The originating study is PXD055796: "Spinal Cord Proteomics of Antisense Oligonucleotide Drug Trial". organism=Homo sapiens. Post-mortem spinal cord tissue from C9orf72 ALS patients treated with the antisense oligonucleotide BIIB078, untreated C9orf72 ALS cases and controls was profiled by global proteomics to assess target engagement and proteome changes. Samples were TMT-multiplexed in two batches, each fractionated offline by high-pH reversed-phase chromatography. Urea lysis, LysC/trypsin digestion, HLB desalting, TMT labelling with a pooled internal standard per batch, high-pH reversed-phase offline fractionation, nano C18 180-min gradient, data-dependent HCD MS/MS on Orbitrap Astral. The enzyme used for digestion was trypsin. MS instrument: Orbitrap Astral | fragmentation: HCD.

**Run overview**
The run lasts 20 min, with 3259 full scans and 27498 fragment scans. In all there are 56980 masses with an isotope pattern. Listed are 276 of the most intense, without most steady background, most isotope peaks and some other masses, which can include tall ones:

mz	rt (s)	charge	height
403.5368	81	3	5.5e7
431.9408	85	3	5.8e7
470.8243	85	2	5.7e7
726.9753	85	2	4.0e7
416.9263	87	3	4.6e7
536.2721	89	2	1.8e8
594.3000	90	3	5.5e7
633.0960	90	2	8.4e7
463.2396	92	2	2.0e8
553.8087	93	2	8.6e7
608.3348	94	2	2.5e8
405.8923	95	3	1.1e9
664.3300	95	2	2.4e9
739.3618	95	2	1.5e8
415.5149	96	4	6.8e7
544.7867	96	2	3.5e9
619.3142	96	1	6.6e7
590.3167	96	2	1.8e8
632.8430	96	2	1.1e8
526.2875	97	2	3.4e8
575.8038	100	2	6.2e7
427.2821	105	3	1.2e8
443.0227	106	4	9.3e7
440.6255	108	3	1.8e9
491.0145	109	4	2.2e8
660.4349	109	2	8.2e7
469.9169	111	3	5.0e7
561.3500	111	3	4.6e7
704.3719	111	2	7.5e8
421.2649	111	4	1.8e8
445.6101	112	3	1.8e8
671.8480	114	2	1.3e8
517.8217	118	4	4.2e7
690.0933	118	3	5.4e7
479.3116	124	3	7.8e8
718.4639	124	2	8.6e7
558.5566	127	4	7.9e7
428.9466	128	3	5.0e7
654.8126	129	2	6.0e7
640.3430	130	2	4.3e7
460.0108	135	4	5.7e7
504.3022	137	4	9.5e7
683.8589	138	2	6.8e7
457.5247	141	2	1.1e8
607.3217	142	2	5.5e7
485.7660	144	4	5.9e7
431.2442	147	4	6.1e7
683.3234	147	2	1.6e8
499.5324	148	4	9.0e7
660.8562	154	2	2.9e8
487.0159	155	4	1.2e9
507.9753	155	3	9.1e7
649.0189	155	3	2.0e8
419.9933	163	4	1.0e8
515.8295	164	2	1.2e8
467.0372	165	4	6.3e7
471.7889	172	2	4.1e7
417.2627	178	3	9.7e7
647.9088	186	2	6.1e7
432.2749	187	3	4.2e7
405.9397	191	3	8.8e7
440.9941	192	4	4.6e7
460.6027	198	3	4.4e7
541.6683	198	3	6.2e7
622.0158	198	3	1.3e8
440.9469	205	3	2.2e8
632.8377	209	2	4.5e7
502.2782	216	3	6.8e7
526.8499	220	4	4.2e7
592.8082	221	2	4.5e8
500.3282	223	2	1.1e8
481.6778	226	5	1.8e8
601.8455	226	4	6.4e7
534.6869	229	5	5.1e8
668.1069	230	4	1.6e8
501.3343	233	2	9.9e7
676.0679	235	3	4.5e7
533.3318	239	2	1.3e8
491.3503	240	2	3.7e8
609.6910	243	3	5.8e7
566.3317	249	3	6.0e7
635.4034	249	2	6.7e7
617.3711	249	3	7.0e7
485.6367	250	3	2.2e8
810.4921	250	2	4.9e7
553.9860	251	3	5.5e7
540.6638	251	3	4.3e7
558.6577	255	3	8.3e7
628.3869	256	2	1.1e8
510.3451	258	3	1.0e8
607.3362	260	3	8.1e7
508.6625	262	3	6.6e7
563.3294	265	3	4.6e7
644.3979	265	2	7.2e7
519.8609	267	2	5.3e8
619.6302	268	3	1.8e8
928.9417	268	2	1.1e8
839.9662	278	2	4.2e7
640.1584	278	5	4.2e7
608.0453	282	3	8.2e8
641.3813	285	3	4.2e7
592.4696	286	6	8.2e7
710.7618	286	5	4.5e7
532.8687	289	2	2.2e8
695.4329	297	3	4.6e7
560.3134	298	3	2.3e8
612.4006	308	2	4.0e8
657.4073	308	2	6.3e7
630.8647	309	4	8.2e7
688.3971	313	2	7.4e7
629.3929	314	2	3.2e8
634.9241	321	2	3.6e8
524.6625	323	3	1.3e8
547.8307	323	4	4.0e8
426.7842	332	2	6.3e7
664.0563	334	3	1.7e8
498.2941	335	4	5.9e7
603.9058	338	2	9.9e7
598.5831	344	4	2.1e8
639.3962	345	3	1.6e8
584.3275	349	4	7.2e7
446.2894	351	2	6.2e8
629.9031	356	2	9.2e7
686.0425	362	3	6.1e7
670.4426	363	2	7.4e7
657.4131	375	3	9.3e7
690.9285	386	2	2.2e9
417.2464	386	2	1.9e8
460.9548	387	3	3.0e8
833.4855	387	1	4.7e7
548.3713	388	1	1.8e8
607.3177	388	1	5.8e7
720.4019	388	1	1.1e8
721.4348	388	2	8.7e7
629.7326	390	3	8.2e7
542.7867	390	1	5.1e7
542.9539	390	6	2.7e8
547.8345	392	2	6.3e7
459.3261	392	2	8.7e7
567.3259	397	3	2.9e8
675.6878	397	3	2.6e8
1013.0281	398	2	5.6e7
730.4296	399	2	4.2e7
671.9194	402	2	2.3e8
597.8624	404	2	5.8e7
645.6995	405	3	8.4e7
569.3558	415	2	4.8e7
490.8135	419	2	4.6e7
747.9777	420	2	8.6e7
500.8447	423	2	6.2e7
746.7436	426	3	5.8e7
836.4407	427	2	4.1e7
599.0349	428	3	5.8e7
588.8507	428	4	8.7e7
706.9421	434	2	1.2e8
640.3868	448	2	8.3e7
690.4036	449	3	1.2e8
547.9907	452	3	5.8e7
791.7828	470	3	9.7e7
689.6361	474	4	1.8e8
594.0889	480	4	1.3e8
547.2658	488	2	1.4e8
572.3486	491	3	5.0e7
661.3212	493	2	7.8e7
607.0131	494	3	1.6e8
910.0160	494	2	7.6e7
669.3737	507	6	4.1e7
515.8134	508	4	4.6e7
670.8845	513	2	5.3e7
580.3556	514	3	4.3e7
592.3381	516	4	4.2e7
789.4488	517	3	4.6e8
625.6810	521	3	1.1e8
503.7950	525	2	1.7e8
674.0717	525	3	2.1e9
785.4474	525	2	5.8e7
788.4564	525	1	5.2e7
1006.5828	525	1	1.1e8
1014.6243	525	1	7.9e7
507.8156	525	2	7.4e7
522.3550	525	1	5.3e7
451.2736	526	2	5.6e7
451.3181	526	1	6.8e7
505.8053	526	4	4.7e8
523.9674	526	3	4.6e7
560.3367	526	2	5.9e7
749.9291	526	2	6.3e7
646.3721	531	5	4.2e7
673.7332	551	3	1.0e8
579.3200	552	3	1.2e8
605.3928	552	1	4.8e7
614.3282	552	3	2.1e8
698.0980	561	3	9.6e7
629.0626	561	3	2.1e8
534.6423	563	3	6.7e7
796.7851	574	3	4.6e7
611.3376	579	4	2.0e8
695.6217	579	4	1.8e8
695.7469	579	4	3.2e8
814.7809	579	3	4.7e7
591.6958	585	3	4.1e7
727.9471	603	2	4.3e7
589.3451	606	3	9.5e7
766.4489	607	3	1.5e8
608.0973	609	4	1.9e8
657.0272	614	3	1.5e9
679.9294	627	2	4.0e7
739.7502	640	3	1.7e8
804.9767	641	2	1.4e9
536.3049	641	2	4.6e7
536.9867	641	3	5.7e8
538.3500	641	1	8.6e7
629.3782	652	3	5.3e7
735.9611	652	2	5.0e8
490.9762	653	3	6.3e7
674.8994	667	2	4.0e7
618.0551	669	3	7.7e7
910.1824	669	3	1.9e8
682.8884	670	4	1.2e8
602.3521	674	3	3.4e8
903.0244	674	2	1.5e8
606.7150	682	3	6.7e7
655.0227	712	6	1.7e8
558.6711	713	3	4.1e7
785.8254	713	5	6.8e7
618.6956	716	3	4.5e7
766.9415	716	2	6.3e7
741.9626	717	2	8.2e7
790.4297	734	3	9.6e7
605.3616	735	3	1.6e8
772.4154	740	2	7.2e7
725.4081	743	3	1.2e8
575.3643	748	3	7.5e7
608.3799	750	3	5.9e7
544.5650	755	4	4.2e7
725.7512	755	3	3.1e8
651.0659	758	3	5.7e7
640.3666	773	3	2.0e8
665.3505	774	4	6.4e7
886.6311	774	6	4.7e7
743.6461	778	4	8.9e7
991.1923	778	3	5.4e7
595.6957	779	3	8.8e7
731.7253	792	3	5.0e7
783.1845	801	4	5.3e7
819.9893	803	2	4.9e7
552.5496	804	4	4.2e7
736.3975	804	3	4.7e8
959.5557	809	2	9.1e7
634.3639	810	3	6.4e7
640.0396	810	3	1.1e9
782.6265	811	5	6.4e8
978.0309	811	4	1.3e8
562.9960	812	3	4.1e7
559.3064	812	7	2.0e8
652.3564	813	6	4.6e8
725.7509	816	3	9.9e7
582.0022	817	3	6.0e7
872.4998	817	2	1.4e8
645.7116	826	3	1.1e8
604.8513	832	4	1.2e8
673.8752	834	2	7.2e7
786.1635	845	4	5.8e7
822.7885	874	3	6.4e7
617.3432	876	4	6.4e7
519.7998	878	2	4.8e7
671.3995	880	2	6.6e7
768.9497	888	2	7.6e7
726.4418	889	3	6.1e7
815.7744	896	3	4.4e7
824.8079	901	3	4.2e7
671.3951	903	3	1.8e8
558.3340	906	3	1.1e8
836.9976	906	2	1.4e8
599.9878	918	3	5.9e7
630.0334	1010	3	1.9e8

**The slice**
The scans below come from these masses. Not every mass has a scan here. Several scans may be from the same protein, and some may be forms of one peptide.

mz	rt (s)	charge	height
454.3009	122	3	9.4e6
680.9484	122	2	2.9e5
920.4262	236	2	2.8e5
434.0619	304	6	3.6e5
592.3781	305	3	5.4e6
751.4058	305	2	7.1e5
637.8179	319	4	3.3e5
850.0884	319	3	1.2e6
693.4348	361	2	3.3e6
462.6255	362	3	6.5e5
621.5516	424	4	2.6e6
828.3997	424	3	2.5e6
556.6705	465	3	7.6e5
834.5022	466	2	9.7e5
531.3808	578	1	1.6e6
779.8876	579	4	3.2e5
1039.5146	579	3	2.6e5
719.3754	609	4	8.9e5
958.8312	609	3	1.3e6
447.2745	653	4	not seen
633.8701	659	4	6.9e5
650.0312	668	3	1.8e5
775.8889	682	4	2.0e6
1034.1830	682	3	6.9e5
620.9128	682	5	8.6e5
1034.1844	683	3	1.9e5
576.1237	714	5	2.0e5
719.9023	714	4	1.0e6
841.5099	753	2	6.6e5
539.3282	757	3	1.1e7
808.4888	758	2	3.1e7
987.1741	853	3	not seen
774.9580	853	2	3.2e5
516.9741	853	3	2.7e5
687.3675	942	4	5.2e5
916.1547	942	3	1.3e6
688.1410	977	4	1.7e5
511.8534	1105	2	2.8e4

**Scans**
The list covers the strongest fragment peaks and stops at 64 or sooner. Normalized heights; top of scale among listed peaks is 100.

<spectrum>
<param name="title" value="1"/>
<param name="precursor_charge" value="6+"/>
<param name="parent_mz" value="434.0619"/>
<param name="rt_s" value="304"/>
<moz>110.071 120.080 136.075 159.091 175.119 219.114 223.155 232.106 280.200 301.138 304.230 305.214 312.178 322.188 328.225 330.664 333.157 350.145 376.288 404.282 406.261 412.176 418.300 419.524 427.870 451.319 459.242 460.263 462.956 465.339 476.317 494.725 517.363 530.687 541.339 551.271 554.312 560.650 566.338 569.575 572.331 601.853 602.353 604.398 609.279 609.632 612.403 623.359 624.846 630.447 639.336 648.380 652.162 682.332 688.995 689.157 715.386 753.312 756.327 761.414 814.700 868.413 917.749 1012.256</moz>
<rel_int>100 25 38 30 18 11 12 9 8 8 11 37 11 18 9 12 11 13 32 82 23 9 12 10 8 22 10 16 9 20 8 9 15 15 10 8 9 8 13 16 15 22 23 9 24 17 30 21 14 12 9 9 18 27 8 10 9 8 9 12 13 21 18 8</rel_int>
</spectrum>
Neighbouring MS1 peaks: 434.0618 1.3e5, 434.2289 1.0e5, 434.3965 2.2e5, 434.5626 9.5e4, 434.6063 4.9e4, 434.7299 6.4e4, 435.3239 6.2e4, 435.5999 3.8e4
Identified fragments:
m/z 175.119: y1 +R
m/z 312.178: y2 +H
m/z 682.332: y6
m/z 868.413: y7 +W
m/z 609.279: y10^2+ +PDH
m/z 756.327: y12^2+ +YM
m/z 404.282: b1 +[+304.2071]-V
m/z 517.363: b2 +I
m/z 630.447: b3 +L
m/z 476.317: b6^2+ +AHI
m/z 333.157: y6-NH3^2+
m/z 494.725: y8-NH3^2+
m/z 376.288: a1
m/z 322.188: int LAH
m/z 350.145: int PDH
m/z 459.242: int AHIH
m/z 551.271: int HIHY
m/z 110.071: H immonium
m/z 136.075: Y immonium
m/z 159.091: W immonium
m/z 305.214: intact tag
Call: [+304.2071]-VILAHIHYMPDHWQGNAHR 0.99
Protein: Autophagy-related protein 9A (ATG9A, Q7Z3C6)

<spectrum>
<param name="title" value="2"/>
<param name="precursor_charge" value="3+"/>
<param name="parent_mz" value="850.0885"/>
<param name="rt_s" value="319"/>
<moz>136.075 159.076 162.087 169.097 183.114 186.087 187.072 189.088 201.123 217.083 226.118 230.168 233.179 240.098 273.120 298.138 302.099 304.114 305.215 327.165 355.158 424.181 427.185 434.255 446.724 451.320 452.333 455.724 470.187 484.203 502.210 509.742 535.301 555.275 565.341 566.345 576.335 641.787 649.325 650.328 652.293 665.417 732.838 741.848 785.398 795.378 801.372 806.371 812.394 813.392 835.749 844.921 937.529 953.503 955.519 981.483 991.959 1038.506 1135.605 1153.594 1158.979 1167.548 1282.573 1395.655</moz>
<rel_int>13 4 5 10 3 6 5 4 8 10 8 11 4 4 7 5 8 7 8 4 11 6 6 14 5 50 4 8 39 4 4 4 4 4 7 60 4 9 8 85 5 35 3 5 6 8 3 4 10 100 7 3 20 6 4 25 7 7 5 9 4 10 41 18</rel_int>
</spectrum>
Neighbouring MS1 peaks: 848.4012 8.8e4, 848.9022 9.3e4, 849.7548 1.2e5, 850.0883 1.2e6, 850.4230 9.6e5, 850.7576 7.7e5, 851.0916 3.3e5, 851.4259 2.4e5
Identified fragments:
m/z 451.320: y1 +K[+304.2071]
m/z 566.345: y2 +D
m/z 665.417: y3 +V
m/z 937.529: y6 +SGQ
m/z 1153.594: y8 +SE
m/z 434.255: b1 +[+304.2071]-E
m/z 535.301: b2 +T
m/z 650.328: b3 +D
m/z 813.392: b4 +Y
m/z 981.483: b6 +PA
m/z 1038.506: b7 +G
m/z 1167.548: b8 +E
m/z 1282.573: b9 +D
m/z 1395.655: b10 +L
m/z 795.378: b4-H2O
m/z 785.398: a4
m/z 159.076: int GE-CO
m/z 169.097: int PA
m/z 183.114: int LS-H2O
m/z 186.087: int GQ
m/z 187.072: int GE
m/z 189.088: int TD-CO
m/z 201.123: int LS
m/z 217.083: int TD
m/z 226.118: int PAG
m/z 273.120: int SGQ
m/z 302.099: int GED
m/z 304.114: int SES
m/z 355.158: int PAGE
m/z 470.187: int PAGED
m/z 136.075: Y immonium
m/z 305.215: intact tag
Call: [+304.2071]-ETDYPAGEDLSESGQVDK[+304.2071] 0.99
Protein: C-Jun-amino-terminal kinase-interacting protein 4 (SPAG9, O60271)

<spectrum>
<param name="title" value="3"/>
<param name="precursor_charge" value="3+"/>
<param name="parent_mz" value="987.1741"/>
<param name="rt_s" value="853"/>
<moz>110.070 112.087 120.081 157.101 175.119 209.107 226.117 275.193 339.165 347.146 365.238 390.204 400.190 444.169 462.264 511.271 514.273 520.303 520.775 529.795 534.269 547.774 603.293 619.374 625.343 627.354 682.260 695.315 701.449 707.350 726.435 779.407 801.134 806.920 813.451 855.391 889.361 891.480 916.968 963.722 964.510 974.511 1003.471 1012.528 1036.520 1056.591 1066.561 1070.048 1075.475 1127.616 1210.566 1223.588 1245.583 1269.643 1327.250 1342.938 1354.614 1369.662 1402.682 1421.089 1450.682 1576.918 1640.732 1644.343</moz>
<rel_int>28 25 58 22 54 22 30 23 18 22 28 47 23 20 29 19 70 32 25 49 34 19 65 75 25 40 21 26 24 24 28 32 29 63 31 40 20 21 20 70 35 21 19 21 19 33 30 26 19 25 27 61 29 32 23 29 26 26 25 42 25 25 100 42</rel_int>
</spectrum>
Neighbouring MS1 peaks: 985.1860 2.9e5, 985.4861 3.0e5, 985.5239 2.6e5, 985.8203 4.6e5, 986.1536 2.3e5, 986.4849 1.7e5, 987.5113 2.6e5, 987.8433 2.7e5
Identified fragments:
m/z 175.119: y1 +R
m/z 514.273: y4 +PQN
m/z 627.354: y5 +L
m/z 726.435: y6 +V
m/z 813.451: y7 +S
m/z 1056.591: y10 +SGV
m/z 1127.616: y11 +A
m/z 520.303: b3 +[+304.2071]-ASG
m/z 619.374: b4 +V
m/z 779.407: b5 +C[+57.0215]
m/z 1223.588: b9
m/z 400.190: y3-NH3
m/z 112.087: R-NH3 immonium
m/z 120.081: F immonium
Call: [+304.2071]-ASGVC[+57.0215]IDSEFFLTTASGVSVLPQNR 0.90
Protein: Secernin-1 (SCRN1, Q12765)

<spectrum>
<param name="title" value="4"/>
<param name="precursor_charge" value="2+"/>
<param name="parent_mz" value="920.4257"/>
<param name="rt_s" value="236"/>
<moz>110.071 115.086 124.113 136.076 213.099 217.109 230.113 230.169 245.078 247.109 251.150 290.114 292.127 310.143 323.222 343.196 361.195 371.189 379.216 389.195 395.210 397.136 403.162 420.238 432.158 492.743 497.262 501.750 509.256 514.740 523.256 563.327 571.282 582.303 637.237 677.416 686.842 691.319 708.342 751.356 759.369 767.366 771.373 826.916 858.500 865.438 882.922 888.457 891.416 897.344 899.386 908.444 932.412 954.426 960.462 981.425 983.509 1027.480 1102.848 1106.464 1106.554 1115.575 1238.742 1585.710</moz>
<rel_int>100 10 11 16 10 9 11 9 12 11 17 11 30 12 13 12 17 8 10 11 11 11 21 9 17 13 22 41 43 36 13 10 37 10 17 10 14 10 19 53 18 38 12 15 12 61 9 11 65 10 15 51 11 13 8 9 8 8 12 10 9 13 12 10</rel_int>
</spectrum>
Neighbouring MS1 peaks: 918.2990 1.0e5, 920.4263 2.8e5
Identified fragments: no ion series assigned
Call: no confident match

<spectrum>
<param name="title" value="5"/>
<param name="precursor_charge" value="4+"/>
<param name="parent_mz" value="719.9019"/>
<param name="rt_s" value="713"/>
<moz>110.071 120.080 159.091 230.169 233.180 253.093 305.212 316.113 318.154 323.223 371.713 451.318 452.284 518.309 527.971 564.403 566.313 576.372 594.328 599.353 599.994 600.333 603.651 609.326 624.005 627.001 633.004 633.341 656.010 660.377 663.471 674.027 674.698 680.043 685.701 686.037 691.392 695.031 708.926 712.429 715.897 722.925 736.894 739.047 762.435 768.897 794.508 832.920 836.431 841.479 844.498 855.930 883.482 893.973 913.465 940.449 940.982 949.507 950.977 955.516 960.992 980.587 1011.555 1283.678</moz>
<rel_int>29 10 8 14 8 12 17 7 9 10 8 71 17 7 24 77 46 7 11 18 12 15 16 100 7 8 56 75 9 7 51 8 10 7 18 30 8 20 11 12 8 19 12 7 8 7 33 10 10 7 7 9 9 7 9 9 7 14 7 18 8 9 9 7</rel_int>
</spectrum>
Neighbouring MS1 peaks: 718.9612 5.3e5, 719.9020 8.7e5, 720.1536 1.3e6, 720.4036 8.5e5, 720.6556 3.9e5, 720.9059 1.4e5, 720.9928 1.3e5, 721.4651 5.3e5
Identified fragments:
m/z 451.318: y1 +K[+304.2071]
m/z 564.403: y2 +L
m/z 663.471: y3 +V
m/z 794.508: y4 +M
m/z 980.587: y5 +W
m/z 452.284: b1 +[+304.2071]-F
m/z 599.353: b2 +F
m/z 712.429: b3 +L
m/z 841.479: b4 +E
m/z 955.516: b5 +N
m/z 722.925: b7^2+ +GK[+304.2071]
m/z 527.971: b8^3+ +H
m/z 566.313: b9^3+ +D
m/z 609.326: b10^3+ +E
m/z 633.004: b11^3+ +A
m/z 695.031: b12^3+ +W
m/z 253.093: int HD
m/z 316.113: int DEA
m/z 110.071: H immonium
m/z 120.080: F immonium
m/z 159.091: W immonium
m/z 305.212: intact tag
m/z 633.341: b11^3+ iso1
Call: [+304.2071]-FFLENGK[+304.2071]HDEAWMVLK[+304.2071] 0.99
Protein: Synaptic vesicle glycoprotein 2A (SV2A, Q7L0J3)

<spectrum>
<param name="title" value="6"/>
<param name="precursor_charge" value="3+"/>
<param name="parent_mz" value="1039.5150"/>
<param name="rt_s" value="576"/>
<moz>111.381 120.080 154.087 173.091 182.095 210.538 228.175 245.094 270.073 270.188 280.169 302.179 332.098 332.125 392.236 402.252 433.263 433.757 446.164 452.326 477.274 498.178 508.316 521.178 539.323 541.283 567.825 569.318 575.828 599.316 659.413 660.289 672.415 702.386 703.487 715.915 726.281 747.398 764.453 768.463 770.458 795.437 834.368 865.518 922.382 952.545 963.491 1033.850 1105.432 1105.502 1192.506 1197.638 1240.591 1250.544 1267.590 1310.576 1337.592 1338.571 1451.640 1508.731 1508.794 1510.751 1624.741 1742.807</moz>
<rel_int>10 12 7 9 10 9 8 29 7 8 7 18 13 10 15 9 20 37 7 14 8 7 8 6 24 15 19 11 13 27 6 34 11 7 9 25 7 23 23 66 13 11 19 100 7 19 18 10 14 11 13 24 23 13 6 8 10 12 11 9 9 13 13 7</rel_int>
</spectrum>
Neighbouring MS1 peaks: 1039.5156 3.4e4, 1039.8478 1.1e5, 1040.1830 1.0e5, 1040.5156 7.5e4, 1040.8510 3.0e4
Identified fragments:
m/z 768.463: y4
m/z 865.518: y5 +P
m/z 433.263: y5^2+
m/z 952.545: y6 +S
m/z 747.398: y11^2+
m/z 539.323: b2 +[+304.2071]-YA
m/z 702.386: b3 +Y
m/z 963.491: b5 +FN
m/z 1267.590: b8 +GC[+57.0215]S
m/z 1451.640: b10 +SP
m/z 541.283: y7-H2O^2+
m/z 1250.544: b8-NH3
m/z 1337.592: b9-NH3
m/z 1033.850: precursor-NH3^3+
m/z 120.080: F immonium
Call: [+304.2071]-YAYFNGC[+57.0215]SSPTAPLSPM[+15.9949]SPPGYK[+304.2071] 0.90
Protein: Gap junction alpha-1 protein (GJA1, P17302)

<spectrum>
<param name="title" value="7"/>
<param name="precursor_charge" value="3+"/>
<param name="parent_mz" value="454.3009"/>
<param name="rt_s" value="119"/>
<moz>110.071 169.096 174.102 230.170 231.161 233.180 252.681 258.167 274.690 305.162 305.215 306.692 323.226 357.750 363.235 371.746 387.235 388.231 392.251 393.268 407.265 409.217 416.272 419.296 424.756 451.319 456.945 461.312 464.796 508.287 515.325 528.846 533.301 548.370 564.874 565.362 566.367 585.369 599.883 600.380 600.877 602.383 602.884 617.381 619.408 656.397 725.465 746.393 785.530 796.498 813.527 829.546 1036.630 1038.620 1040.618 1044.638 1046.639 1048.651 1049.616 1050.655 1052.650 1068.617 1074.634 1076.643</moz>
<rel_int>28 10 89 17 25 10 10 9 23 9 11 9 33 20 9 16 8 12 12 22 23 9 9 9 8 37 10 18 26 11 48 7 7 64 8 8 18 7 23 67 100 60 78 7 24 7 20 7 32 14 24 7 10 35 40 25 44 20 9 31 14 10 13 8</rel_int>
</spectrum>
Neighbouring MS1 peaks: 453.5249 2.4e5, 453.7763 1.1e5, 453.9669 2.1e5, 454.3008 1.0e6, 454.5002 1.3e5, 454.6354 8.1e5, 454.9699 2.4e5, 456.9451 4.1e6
Identified fragments:
m/z 451.319: y1 +K[+304.2071]
m/z 548.370: y2 +P
m/z 274.690: y2^2+
m/z 619.408: y3 +A
m/z 829.546: y5 +PL
m/z 461.312: b1 +[+304.2071]-R
m/z 231.161: b1^2+
m/z 371.746: b4^2+ +APL
m/z 813.527: b5 +A
m/z 407.265: b5^2+
m/z 602.383: y3-NH3
m/z 515.325: b2-NH3
m/z 258.167: b2-NH3^2+
m/z 306.692: b3-NH3^2+
m/z 725.465: b4-NH3
m/z 363.235: b4-NH3^2+
m/z 796.498: b5-NH3
m/z 785.530: a5
m/z 305.215: intact tag
Call: [+304.2071]-RAPLAPK[+304.2071] 0.98
Protein: Alpha-aminoadipic semialdehyde synthase, mitochondrial (AASS, Q9UDR5)

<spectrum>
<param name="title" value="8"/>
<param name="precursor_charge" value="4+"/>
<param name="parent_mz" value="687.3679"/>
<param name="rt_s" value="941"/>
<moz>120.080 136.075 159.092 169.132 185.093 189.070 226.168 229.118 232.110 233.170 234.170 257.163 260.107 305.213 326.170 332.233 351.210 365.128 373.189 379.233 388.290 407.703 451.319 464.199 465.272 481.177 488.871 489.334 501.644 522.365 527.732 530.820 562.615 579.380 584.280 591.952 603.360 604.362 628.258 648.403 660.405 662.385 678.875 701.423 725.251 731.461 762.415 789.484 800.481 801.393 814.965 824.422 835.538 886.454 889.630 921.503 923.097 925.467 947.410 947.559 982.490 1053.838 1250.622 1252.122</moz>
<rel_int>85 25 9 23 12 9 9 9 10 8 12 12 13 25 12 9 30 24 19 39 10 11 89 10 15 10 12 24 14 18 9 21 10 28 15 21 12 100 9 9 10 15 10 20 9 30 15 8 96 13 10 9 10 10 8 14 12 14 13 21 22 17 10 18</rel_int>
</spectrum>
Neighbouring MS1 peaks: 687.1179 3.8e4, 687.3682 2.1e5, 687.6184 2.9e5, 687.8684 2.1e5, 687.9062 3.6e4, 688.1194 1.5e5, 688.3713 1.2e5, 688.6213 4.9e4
Identified fragments:
m/z 451.319: y1 +K[+304.2071]
m/z 522.365: y2 +A
m/z 579.380: y3 +G
m/z 925.467: y6 +ADC[+57.0215]
m/z 982.490: y7 +G
m/z 489.334: b2 +[+304.2071]-LA
m/z 604.362: b3 +D
m/z 701.423: b4 +P
m/z 800.481: b5 +V
m/z 947.559: b6 +F
m/z 232.110: int C[+57.0215]V-CO
m/z 260.107: int C[+57.0215]V
m/z 365.128: int GFC[+57.0215]
m/z 373.189: int C[+57.0215]VL
m/z 464.199: int GFC[+57.0215]V
m/z 120.080: F immonium
m/z 305.213: intact tag
Call: [+304.2071]-LADPVFIGFC[+57.0215]VLQGADC[+57.0215]GAK[+304.2071] 0.99
Protein: UDP-N-acetylhexosamine pyrophosphorylase-like protein 1 (UAP1L1, Q3KQV9)

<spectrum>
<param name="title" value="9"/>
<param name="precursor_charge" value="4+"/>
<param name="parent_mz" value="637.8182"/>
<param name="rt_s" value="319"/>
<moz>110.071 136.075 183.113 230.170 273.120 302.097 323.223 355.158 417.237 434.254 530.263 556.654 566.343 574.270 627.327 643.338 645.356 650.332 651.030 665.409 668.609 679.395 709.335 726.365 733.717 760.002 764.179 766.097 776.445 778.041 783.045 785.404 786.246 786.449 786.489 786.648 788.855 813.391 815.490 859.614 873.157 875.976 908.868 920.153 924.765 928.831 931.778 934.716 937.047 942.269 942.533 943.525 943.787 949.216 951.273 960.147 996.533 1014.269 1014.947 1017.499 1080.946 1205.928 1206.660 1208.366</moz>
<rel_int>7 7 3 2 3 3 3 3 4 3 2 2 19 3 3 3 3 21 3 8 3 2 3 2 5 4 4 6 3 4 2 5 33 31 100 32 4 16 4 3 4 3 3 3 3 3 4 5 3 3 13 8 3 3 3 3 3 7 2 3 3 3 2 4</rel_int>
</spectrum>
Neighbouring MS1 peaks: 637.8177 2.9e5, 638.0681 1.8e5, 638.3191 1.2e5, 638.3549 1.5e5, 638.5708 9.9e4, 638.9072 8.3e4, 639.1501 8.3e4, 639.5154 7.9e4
Same neutral mass as scan 2, at another charge and at about the same time. The peaks in common include that scan's b1, b3, b4, y2 and y3.
Identified fragments:
m/z 566.343: y2 +DK[+304.2071]
m/z 665.409: y3 +V
m/z 434.254: b1 +[+304.2071]-E
m/z 650.332: b3 +TD
m/z 813.391: b4 +Y
m/z 776.445: y4-NH3
m/z 417.237: y5-NH3^2+
m/z 136.075: Y immonium
Call: [+304.2071]-ETDYPAGEDLSESGQVDK[+304.2071] 0.90
Protein: C-Jun-amino-terminal kinase-interacting protein 4 (SPAG9, O60271)

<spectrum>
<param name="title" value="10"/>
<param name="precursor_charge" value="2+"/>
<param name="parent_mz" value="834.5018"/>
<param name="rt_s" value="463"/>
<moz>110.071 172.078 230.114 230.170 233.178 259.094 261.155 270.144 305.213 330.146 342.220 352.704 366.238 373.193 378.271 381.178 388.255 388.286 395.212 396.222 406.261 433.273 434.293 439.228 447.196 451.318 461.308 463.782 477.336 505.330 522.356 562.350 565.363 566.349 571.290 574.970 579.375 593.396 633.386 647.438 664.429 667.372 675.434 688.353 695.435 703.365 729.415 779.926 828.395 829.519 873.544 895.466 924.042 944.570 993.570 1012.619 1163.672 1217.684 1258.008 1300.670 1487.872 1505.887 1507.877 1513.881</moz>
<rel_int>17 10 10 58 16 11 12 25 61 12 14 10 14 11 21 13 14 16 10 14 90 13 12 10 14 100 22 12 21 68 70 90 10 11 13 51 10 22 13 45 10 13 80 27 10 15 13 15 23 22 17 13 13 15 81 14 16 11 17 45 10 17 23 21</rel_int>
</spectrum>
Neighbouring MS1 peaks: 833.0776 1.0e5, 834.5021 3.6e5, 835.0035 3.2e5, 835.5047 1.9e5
Identified fragments:
m/z 451.318: y1 +K[+304.2071]
m/z 522.356: y2 +A
m/z 593.396: y3 +A
m/z 993.570: y7
m/z 1163.672: y9 +GL
m/z 406.261: b1 +[+304.2071]-T
m/z 505.330: b2 +V
m/z 562.350: b3 +G
m/z 675.434: b4 +L
m/z 944.570: b7 +PTA
m/z 1217.684: b10 +MAA
m/z 434.293: y1-NH3
m/z 477.336: a2
m/z 647.438: a4
m/z 270.144: int PTA
m/z 305.213: intact tag
Call: [+304.2071]-TVGLPTAMAAK[+304.2071] 0.99
Protein: Alpha-aminoadipic semialdehyde synthase, mitochondrial (AASS, Q9UDR5)

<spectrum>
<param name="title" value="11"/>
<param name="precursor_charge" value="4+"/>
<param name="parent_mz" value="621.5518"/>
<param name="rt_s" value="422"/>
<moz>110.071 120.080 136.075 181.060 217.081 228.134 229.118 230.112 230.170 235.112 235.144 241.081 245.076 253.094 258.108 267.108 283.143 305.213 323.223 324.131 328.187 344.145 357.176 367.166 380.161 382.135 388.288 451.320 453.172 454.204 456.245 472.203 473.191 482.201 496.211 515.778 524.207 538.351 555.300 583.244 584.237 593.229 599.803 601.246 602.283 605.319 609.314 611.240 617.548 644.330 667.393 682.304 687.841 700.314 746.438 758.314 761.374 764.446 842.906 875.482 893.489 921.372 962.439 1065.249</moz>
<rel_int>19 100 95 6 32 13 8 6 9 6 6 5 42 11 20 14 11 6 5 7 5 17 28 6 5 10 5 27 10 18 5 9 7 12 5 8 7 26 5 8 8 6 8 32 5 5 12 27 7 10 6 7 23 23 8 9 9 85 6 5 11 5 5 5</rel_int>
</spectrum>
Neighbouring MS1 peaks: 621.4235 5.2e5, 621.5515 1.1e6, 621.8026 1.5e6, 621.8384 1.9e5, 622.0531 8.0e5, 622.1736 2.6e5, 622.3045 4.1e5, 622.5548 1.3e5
Identified fragments:
m/z 451.320: y1 +K[+304.2071]
m/z 538.351: y2 +S
m/z 667.393: y3 +E
m/z 764.446: y4 +P
m/z 893.489: y5 +E
m/z 515.778: y6^2+ +H
m/z 644.330: y9^2+ +AAD
m/z 687.841: y10^2+ +S
m/z 761.374: y11^2+ +F
m/z 842.906: y12^2+ +Y
m/z 245.076: b2 +DE
m/z 344.145: b3 +V
m/z 472.203: b4 +Q
m/z 601.246: b5 +E
m/z 700.314: b6 +V
m/z 962.439: b8 +VY
m/z 746.438: y4-H2O
m/z 875.482: y5-H2O
m/z 599.803: y8-H2O^2+
m/z 682.304: b6-H2O
m/z 217.081: a2
m/z 228.134: int VQ
m/z 229.118: int EV
m/z 230.112: int SAA
m/z 253.094: int DH
m/z 258.108: int QE
m/z 267.108: int HE
m/z 324.131: int ADH
m/z 328.187: int EVV
m/z 357.176: int EVQ
m/z 382.135: int DHE
m/z 453.172: int ADHE
m/z 456.245: int VQEV
m/z 110.071: H immonium
m/z 120.080: F immonium
m/z 136.075: Y immonium
m/z 305.213: intact tag
Call: DEVQEVVYFSAADHEPESK[+304.2071] 0.99
Protein: Secernin-1 (SCRN1, Q12765)

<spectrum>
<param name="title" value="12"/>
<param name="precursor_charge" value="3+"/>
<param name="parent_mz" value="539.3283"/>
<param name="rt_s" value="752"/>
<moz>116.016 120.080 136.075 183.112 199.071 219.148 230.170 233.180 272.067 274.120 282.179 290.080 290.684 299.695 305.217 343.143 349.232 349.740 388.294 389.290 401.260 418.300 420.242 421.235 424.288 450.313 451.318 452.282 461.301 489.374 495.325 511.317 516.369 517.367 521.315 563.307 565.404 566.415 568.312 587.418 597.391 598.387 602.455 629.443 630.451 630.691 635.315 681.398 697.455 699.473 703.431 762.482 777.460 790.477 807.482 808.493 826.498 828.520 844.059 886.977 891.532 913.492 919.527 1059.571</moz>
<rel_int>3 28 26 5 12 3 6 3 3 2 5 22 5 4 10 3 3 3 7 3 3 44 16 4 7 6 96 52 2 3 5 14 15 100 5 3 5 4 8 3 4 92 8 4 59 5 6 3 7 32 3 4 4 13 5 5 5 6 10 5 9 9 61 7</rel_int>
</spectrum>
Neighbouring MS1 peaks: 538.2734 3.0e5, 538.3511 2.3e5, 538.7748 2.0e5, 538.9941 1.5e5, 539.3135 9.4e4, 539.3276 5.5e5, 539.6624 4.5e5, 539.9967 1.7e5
Identified fragments:
m/z 451.318: y1 +K[+304.2071]
m/z 598.387: y2 +F
m/z 299.695: y2^2+
m/z 697.455: y3 +V
m/z 349.232: y3^2+
m/z 826.498: y4 +E
m/z 418.300: b1 +[+304.2071]-L
m/z 517.367: b2 +V
m/z 630.451: b3 +L
m/z 790.477: b4 +C[+57.0215]
m/z 919.527: b5 +E
m/z 808.493: y4-H2O
m/z 489.374: a2
m/z 602.455: a3
m/z 762.482: a4
m/z 891.532: a5
m/z 272.067: int C[+57.0215]E-H2O
m/z 274.120: int LC[+57.0215]
m/z 290.080: int C[+57.0215]E
m/z 120.080: F immonium
m/z 305.217: intact tag
Call: [+304.2071]-LVLC[+57.0215]EVFK[+304.2071] 0.99
Protein: Glutamine synthetase (GLUL, P15104)

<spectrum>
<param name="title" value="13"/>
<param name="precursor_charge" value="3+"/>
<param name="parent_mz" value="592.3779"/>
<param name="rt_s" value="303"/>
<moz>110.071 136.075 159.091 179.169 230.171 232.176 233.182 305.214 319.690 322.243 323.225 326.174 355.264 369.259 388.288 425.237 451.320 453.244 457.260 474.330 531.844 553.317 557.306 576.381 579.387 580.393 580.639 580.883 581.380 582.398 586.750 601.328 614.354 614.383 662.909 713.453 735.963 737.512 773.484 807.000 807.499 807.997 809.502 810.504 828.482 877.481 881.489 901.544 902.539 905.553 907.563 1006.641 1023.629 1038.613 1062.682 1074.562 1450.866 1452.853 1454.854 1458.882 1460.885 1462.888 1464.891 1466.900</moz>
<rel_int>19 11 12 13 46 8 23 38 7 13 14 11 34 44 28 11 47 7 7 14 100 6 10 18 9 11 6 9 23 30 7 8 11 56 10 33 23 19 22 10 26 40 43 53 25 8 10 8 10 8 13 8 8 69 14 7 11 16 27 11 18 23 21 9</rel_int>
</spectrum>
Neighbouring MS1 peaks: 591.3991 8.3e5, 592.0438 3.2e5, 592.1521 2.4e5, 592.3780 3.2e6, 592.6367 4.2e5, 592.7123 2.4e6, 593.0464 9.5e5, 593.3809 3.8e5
Identified fragments:
m/z 451.320: y1 +K[+304.2071]
m/z 614.383: y2 +Y
m/z 713.453: y3 +V
m/z 828.482: y4 +D
m/z 1038.613: y6 +PL
m/z 737.512: b1 +[+304.2071]-K[+304.2071]
m/z 369.259: b1^2+
m/z 474.330: b3^2+ +PL
m/z 1062.682: b4 +D
m/z 531.844: b4^2+
m/z 581.380: b5^2+ +V
m/z 662.909: b6^2+ +Y
m/z 326.174: int PLD
m/z 425.237: int PLDV
m/z 136.075: Y immonium
m/z 305.214: intact tag
Call: [+304.2071]-K[+304.2071]PLDVYK[+304.2071] 0.98
Protein: Autotaxin (ENPP2, Q13822)

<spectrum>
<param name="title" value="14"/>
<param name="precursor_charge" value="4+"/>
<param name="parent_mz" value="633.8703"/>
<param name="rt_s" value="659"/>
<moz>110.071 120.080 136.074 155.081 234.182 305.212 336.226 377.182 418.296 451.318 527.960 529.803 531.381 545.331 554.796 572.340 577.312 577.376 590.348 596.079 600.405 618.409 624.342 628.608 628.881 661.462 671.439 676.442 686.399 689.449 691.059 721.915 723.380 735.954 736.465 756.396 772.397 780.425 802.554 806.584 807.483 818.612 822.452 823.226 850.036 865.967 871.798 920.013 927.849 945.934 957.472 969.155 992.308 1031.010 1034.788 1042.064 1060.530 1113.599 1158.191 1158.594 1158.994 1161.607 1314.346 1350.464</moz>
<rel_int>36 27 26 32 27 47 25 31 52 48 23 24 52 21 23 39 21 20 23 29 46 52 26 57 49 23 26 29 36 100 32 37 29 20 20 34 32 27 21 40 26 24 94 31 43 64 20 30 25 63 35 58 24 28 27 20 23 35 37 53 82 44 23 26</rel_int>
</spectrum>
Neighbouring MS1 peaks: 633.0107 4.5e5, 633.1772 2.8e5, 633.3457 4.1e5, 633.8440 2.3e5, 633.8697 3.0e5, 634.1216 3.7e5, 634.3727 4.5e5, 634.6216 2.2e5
Identified fragments:
m/z 451.318: y1 +K[+304.2071]
m/z 661.462: y3 +PL
m/z 572.340: y8^2+
m/z 628.881: y9^2+ +L
m/z 686.399: y10^2+ +D
m/z 721.915: y11^2+ +A
m/z 822.452: y14^2+ +GGS
m/z 865.967: y15^2+ +S
m/z 418.296: b1 +[+304.2071]-I
m/z 531.381: b2 +I
m/z 618.409: b3 +S
m/z 689.449: b4 +A
m/z 600.405: b3-H2O
m/z 671.439: b4-H2O
m/z 305.212: intact tag
Call: [+304.2071]-IISALSGGSADLGGPRDPLK[+304.2071] 0.99
Protein: NBAS subunit of NRZ tethering complex (NBAS, A2RRP1)

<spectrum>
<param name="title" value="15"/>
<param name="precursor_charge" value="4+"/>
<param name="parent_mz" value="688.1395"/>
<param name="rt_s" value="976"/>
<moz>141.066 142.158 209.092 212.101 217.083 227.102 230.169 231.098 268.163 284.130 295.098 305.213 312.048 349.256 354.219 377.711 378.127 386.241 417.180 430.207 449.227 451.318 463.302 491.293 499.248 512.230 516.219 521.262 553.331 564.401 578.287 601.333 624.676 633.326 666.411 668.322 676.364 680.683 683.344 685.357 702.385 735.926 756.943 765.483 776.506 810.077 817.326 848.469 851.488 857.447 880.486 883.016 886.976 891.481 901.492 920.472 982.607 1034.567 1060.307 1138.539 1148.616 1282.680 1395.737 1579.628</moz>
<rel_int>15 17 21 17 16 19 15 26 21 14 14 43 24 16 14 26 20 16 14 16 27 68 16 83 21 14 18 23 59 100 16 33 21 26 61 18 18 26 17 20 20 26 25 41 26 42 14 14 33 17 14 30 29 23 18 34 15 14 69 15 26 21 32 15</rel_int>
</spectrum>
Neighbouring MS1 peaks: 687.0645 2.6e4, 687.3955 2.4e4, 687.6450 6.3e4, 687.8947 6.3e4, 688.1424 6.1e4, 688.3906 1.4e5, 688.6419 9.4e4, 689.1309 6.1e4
Identified fragments:
m/z 451.318: y1 +K[+304.2071]
m/z 564.401: y2 +I
m/z 883.016: y13^2+
m/z 491.293: b1 +[+304.2071]-W
m/z 702.385: b3 +PN
m/z 1282.680: b9
m/z 685.357: b3-NH3
m/z 463.302: a1
m/z 305.213: intact tag
Call: [+304.2071]-WPNPDAPISSTFELINVIK[+304.2071] 0.90
Protein: Receptor-type tyrosine-protein phosphatase gamma (PTPRG, P23470)

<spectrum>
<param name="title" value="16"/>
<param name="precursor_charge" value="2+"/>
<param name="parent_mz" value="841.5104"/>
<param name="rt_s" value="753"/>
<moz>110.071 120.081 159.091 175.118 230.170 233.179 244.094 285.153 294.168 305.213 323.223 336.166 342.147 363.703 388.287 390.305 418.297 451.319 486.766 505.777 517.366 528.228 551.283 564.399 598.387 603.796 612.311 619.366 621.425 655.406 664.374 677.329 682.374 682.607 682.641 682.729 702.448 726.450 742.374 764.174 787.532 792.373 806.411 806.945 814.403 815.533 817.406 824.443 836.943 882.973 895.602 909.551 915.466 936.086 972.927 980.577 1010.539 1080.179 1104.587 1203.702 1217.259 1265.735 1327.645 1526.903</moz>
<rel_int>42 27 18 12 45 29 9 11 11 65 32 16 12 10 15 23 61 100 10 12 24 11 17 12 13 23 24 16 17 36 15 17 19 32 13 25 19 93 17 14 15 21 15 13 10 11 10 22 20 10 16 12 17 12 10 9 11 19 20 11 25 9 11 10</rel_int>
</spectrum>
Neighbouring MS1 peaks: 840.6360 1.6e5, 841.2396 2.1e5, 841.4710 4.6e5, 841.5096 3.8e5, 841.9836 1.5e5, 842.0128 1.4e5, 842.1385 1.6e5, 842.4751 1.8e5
Identified fragments:
m/z 451.319: y1 +K[+304.2071]
m/z 564.399: y2 +L
m/z 621.425: y3 +G
m/z 980.577: y6 +LMD
m/z 418.297: b1 +[+304.2071]-I
m/z 517.366: b2 +V
m/z 702.448: b4 +GQ
m/z 815.533: b5 +L
m/z 390.305: a1
m/z 787.532: a5
m/z 285.153: int VGQ
m/z 305.213: intact tag
Call: [+304.2071]-IVGQLMDGLK[+304.2071] 0.99
Protein: Autotaxin (ENPP2, Q13822)

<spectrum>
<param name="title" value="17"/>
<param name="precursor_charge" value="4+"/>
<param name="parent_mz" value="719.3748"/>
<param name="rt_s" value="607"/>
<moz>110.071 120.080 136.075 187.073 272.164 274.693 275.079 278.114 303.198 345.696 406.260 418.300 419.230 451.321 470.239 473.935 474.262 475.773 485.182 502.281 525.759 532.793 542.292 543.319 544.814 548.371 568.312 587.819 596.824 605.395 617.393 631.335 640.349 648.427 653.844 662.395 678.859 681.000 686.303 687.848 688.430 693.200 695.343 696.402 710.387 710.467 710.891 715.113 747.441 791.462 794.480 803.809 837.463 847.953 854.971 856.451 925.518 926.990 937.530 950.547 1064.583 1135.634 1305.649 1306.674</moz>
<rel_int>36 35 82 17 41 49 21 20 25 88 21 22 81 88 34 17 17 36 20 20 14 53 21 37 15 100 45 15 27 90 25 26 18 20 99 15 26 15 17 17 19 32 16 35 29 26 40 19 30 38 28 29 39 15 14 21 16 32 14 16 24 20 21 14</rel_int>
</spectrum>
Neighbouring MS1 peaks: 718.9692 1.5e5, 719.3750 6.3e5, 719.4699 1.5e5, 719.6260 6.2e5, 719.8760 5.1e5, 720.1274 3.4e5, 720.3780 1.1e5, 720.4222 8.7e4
Identified fragments:
m/z 451.321: y1 +K[+304.2071]
m/z 548.371: y2 +P
m/z 274.693: y2^2+
m/z 605.395: y3 +G
m/z 303.198: y3^2+
m/z 791.462: y5 +GE
m/z 406.260: b1 +[+304.2071]-T
m/z 543.319: b2 +H
m/z 272.164: b2^2+
m/z 345.696: b3^2+ +F
m/z 837.463: b4 +F
m/z 419.230: b4^2+
m/z 950.547: b5 +L
m/z 475.773: b5^2+
m/z 1064.583: b6 +N
m/z 532.793: b6^2+
m/z 1135.634: b7 +A
m/z 568.312: b7^2+
m/z 596.824: b8^2+ +G
m/z 1306.674: b9 +N
m/z 653.844: b9^2+
m/z 710.387: b10^2+ +L
m/z 587.819: b8-H2O^2+
m/z 662.395: a3
m/z 715.113: precursor-NH3^4+
m/z 275.079: int C[+57.0215]N
m/z 278.114: int NY
m/z 110.071: H immonium
m/z 120.080: F immonium
m/z 136.075: Y immonium
m/z 710.891: b10^2+ iso1
Call: [+304.2071]-THFFLNAGNLC[+57.0215]NLNYGEGPK[+304.2071] 0.99
Protein: Sorting and assembly machinery component 50 homolog (SAMM50, Q9Y512)

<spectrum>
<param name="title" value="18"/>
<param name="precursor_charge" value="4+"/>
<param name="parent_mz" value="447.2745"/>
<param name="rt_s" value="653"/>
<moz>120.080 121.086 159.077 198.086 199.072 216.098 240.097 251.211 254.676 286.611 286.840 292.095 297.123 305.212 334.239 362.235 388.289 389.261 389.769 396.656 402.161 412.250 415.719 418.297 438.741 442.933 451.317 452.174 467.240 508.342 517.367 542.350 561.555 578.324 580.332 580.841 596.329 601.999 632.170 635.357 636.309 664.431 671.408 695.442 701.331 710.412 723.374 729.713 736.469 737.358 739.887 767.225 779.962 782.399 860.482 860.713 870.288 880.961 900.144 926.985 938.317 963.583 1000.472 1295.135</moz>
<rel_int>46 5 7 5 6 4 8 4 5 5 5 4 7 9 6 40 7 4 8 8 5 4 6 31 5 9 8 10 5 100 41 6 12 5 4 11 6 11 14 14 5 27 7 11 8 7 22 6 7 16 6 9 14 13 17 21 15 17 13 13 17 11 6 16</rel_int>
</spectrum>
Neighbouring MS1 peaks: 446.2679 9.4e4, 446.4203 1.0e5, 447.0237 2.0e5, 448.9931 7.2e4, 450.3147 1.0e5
Identified fragments:
m/z 451.317: y1 +K[+304.2071]
m/z 508.342: y2 +G
m/z 254.676: y2^2+
m/z 418.297: b1 +[+304.2071]-L
m/z 517.367: b2 +V
m/z 664.431: b3 +F
m/z 963.583: b6 +LGE
m/z 402.161: int GEQS
m/z 120.080: F immonium
m/z 305.212: intact tag
Call: [+304.2071]-LVFLGEQSVGK[+304.2071] at M+1 0.99
Protein: Ras-related protein Rab-6A (RAB6A, P20340) (or a close relative)

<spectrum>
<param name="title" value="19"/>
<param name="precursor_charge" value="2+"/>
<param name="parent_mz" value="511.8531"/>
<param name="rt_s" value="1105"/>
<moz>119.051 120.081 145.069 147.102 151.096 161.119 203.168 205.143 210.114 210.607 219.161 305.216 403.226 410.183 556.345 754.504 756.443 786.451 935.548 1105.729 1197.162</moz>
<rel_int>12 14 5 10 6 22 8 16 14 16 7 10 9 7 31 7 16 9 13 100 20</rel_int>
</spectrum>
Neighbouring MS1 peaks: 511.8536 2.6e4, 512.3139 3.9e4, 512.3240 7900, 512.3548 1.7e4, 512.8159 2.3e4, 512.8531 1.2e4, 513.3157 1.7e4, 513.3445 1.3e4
Identified fragments: no ion series assigned
Call: unknown

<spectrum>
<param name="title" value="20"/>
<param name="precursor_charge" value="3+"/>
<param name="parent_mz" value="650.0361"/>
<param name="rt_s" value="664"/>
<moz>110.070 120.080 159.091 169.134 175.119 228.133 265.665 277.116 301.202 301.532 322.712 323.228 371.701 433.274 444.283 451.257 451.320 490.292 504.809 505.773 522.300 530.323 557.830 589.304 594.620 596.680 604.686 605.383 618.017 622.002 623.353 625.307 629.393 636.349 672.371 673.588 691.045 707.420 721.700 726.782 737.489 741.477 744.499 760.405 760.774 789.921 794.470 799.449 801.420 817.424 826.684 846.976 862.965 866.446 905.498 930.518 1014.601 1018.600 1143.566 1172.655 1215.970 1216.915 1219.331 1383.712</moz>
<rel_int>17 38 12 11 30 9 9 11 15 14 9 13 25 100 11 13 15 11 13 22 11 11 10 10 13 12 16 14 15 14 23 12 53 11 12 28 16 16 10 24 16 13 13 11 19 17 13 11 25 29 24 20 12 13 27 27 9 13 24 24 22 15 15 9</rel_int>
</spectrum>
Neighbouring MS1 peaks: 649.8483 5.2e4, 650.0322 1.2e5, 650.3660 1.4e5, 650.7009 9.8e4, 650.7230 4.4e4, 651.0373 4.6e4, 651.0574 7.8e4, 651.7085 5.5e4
Identified fragments:
m/z 175.119: y1 +R
m/z 522.300: y4 +YAI
m/z 623.353: y5 +T
m/z 760.405: y6 +H
m/z 817.424: y7 +G
m/z 930.518: y8 +L
m/z 1172.655: y10 +EL
m/z 433.274: b1 +[+304.2071]-Q
m/z 530.323: b2 +P
m/z 629.393: b3 +V
m/z 905.498: b5 +FE
m/z 1018.600: b6 +L
m/z 371.701: y6-H2O^2+
m/z 110.070: H immonium
m/z 120.080: F immonium
Call: [+304.2071]-QPVFELLGHTYAIR 0.99
Protein: Peroxisomal targeting signal 2 receptor (PEX7, O00628)

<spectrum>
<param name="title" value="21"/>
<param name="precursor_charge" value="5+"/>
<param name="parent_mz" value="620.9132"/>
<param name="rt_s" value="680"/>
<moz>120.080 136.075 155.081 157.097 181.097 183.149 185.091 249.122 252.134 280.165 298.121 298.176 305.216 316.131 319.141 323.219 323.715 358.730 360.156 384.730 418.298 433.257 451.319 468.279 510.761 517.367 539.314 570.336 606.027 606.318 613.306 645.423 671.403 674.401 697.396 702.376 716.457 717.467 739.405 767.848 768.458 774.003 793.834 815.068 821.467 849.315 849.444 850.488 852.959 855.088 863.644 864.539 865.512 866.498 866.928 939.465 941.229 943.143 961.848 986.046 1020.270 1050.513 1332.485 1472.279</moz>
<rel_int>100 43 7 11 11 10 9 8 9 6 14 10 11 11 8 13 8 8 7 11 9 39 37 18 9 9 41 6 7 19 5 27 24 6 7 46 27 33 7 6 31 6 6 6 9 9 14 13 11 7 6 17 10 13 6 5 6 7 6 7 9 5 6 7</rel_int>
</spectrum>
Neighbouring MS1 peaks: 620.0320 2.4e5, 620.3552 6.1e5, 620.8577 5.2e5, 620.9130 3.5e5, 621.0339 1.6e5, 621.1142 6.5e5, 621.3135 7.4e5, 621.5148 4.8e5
Compared with scan 6, the neutral mass is about 15.99 Da lighter. Recurring here: that scan's b2, b3, y4, y5 and y5^2+. Shifted by that mass, divided by the ion's charge: that scan's y11^2+ to 739.405.
Identified fragments:
m/z 451.319: y1 +K[+304.2071]
m/z 671.403: y3 +GY
m/z 768.458: y4 +P
m/z 384.730: y4^2+
m/z 865.512: y5 +P
m/z 433.257: y5^2+
m/z 739.405: y11^2+
m/z 468.279: b1 +[+304.2071]-Y
m/z 539.314: b2 +A
m/z 702.376: b3 +Y
m/z 849.444: b4 +F
m/z 155.081: int PG
m/z 157.097: int SP-CO
m/z 185.091: int SP
m/z 252.134: int PPG
m/z 280.165: int PLS-H2O
m/z 298.121: int SPM-H2O
m/z 298.176: int PLS
m/z 316.131: int SPM
m/z 319.141: int FNG
m/z 120.080: F immonium
m/z 136.075: Y immonium
m/z 305.216: intact tag
Call: [+304.2071]-YAYFNGC[+57.0215]SSPTAPLSPMSPPGYK[+304.2071] 0.90
Protein: Gap junction alpha-1 protein (GJA1, P17302)

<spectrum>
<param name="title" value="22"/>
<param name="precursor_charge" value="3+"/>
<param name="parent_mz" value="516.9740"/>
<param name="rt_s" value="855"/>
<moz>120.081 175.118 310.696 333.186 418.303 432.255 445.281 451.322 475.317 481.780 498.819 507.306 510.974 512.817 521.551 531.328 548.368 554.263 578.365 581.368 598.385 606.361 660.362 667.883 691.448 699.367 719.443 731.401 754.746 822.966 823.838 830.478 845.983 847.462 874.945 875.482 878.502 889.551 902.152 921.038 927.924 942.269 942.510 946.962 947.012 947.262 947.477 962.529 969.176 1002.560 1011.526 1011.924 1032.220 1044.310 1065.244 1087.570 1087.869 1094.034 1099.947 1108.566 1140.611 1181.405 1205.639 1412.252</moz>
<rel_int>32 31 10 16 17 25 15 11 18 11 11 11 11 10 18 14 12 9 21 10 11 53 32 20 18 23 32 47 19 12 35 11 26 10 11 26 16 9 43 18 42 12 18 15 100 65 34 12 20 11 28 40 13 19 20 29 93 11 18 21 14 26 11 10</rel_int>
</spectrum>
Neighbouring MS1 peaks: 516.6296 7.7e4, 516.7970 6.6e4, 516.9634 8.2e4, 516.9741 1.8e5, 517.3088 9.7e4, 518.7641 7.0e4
Identified fragments:
m/z 175.118: y1 +R
m/z 333.186: y3 +SA
m/z 432.255: y4 +V
m/z 531.328: y5 +V
m/z 660.362: y6 +E
m/z 731.401: y7 +A
m/z 830.478: y8 +V
m/z 418.303: b1 +[+304.2071]-L
m/z 475.317: b2 +G
m/z 606.361: b3 +M
m/z 719.443: b4 +I
m/z 889.551: b6 +VA
m/z 578.365: a3
m/z 691.448: a4
m/z 510.974: precursor-H2O^3+
Call: [+304.2071]-LGMIVAEVVSAR 0.99
Protein: Telomere length regulation protein TEL2 homolog (TELO2, Q9Y4R8)

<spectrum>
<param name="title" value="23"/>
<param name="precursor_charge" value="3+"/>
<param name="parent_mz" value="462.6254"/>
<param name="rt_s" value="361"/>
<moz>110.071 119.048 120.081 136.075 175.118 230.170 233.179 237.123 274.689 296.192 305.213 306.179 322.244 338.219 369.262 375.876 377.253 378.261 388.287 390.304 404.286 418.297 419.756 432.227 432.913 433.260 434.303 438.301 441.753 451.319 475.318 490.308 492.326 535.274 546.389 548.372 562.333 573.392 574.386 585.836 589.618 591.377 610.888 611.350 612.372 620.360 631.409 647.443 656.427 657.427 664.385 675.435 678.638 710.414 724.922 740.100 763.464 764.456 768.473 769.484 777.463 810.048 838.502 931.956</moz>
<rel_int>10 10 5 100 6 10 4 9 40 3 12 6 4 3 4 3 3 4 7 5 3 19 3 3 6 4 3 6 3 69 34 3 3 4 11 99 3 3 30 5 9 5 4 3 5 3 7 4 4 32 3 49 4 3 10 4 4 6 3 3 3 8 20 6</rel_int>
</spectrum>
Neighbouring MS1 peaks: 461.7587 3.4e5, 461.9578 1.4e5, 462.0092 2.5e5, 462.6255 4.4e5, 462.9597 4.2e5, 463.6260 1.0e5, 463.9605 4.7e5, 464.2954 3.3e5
Identified fragments:
m/z 451.319: y1 +K[+304.2071]
m/z 548.372: y2 +P
m/z 274.689: y2^2+
m/z 418.297: b1 +[+304.2071]-L
m/z 475.318: b2 +G
m/z 574.386: b3 +V
m/z 675.435: b4 +T
m/z 838.502: b5 +Y
m/z 657.427: b4-H2O
m/z 390.304: a1
m/z 546.389: a3
m/z 647.443: a4
m/z 136.075: Y immonium
m/z 305.213: intact tag
Call: [+304.2071]-LGVTYPK[+304.2071] 0.99
Protein: UDP-N-acetylhexosamine pyrophosphorylase-like protein 1 (UAP1L1, Q3KQV9)

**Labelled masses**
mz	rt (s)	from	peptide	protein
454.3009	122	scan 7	[+304.2071]-RAPLAPK[+304.2071]	AASS
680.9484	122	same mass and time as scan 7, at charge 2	[+304.2071]-RAPLAPK[+304.2071]	AASS
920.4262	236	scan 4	unknown	-
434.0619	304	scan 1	[+304.2071]-VILAHIHYMPDHWQGNAHR	ATG9A
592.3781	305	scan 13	[+304.2071]-K[+304.2071]PLDVYK[+304.2071]	ENPP2
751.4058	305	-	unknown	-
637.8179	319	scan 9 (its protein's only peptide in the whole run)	[+304.2071]-ETDYPAGEDLSESGQVDK[+304.2071]	SPAG9 (rests on one peptide)
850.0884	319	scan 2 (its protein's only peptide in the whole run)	[+304.2071]-ETDYPAGEDLSESGQVDK[+304.2071]	SPAG9 (rests on one peptide)
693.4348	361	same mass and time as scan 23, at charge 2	[+304.2071]-LGVTYPK[+304.2071]	UAP1L1
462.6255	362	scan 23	[+304.2071]-LGVTYPK[+304.2071]	UAP1L1
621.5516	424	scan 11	DEVQEVVYFSAADHEPESK[+304.2071]	SCRN1
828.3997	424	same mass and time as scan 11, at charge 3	DEVQEVVYFSAADHEPESK[+304.2071]	SCRN1
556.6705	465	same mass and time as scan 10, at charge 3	[+304.2071]-TVGLPTAMAAK[+304.2071]	AASS
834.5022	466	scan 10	[+304.2071]-TVGLPTAMAAK[+304.2071]	AASS
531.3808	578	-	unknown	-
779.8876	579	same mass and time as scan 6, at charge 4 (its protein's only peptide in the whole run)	[+304.2071]-YAYFNGC[+57.0215]SSPTAPLSPM[+15.9949]SPPGYK[+304.2071]	GJA1 (rests on one peptide)
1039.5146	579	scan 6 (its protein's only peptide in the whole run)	[+304.2071]-YAYFNGC[+57.0215]SSPTAPLSPM[+15.9949]SPPGYK[+304.2071]	GJA1 (rests on one peptide)
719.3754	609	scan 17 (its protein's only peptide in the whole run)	[+304.2071]-THFFLNAGNLC[+57.0215]NLNYGEGPK[+304.2071]	SAMM50 (rests on one peptide)
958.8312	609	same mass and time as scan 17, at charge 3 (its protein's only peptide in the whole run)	[+304.2071]-THFFLNAGNLC[+57.0215]NLNYGEGPK[+304.2071]	SAMM50 (rests on one peptide)
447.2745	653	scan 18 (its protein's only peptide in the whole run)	[+304.2071]-LVFLGEQSVGK[+304.2071] at M+1	RAB6A (or a close relative) (rests on one peptide)
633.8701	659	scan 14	[+304.2071]-IISALSGGSADLGGPRDPLK[+304.2071]	NBAS
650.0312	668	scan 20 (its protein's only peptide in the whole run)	[+304.2071]-QPVFELLGHTYAIR	PEX7 (rests on one peptide)
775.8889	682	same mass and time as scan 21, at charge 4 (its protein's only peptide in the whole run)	[+304.2071]-YAYFNGC[+57.0215]SSPTAPLSPMSPPGYK[+304.2071]	GJA1 (rests on one peptide)
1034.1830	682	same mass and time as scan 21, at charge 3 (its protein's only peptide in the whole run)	[+304.2071]-YAYFNGC[+57.0215]SSPTAPLSPMSPPGYK[+304.2071]	GJA1 (rests on one peptide)
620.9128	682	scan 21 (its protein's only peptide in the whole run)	[+304.2071]-YAYFNGC[+57.0215]SSPTAPLSPMSPPGYK[+304.2071]	GJA1 (rests on one peptide)
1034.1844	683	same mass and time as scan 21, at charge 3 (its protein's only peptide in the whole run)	[+304.2071]-YAYFNGC[+57.0215]SSPTAPLSPMSPPGYK[+304.2071]	GJA1 (rests on one peptide)
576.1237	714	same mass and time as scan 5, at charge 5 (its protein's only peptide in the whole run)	[+304.2071]-FFLENGK[+304.2071]HDEAWMVLK[+304.2071]	SV2A (rests on one peptide)
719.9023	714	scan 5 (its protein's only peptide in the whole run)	[+304.2071]-FFLENGK[+304.2071]HDEAWMVLK[+304.2071]	SV2A (rests on one peptide)
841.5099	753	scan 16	[+304.2071]-IVGQLMDGLK[+304.2071]	ENPP2
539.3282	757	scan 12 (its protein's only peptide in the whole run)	[+304.2071]-LVLC[+57.0215]EVFK[+304.2071]	GLUL (rests on one peptide)
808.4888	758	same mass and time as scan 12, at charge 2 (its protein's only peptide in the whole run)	[+304.2071]-LVLC[+57.0215]EVFK[+304.2071]	GLUL (rests on one peptide)
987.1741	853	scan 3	[+304.2071]-ASGVC[+57.0215]IDSEFFLTTASGVSVLPQNR	SCRN1
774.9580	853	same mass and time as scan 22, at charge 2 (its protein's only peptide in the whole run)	[+304.2071]-LGMIVAEVVSAR	TELO2 (rests on one peptide)
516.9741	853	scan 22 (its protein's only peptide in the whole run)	[+304.2071]-LGMIVAEVVSAR	TELO2 (rests on one peptide)
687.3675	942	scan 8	[+304.2071]-LADPVFIGFC[+57.0215]VLQGADC[+57.0215]GAK[+304.2071]	UAP1L1
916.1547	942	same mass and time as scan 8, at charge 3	[+304.2071]-LADPVFIGFC[+57.0215]VLQGADC[+57.0215]GAK[+304.2071]	UAP1L1
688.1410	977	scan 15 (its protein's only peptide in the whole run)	[+304.2071]-WPNPDAPISSTFELINVIK[+304.2071]	PTPRG (rests on one peptide)
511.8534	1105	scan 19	unknown	-

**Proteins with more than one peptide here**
- Scans 3 and 11: 2 peptides of Secernin-1 (SCRN1, Q12765). These scans cover residues 33-51 and 262-286 of its 414 residues.
- Scans 7 and 10: 2 peptides of Alpha-aminoadipic semialdehyde synthase, mitochondrial (AASS, Q9UDR5). These scans cover residues 39-45 and 873-883 of its 926 residues.
- Scans 8 and 23: 2 peptides of UDP-N-acetylhexosamine pyrophosphorylase-like protein 1 (UAP1L1, Q3KQV9). These scans cover residues 119-125 and 262-281 of its 507 residues.
- Scans 13 and 16: 2 peptides of Autotaxin (ENPP2, Q13822). These scans cover residues 335-344 and 457-463 of its 863 residues.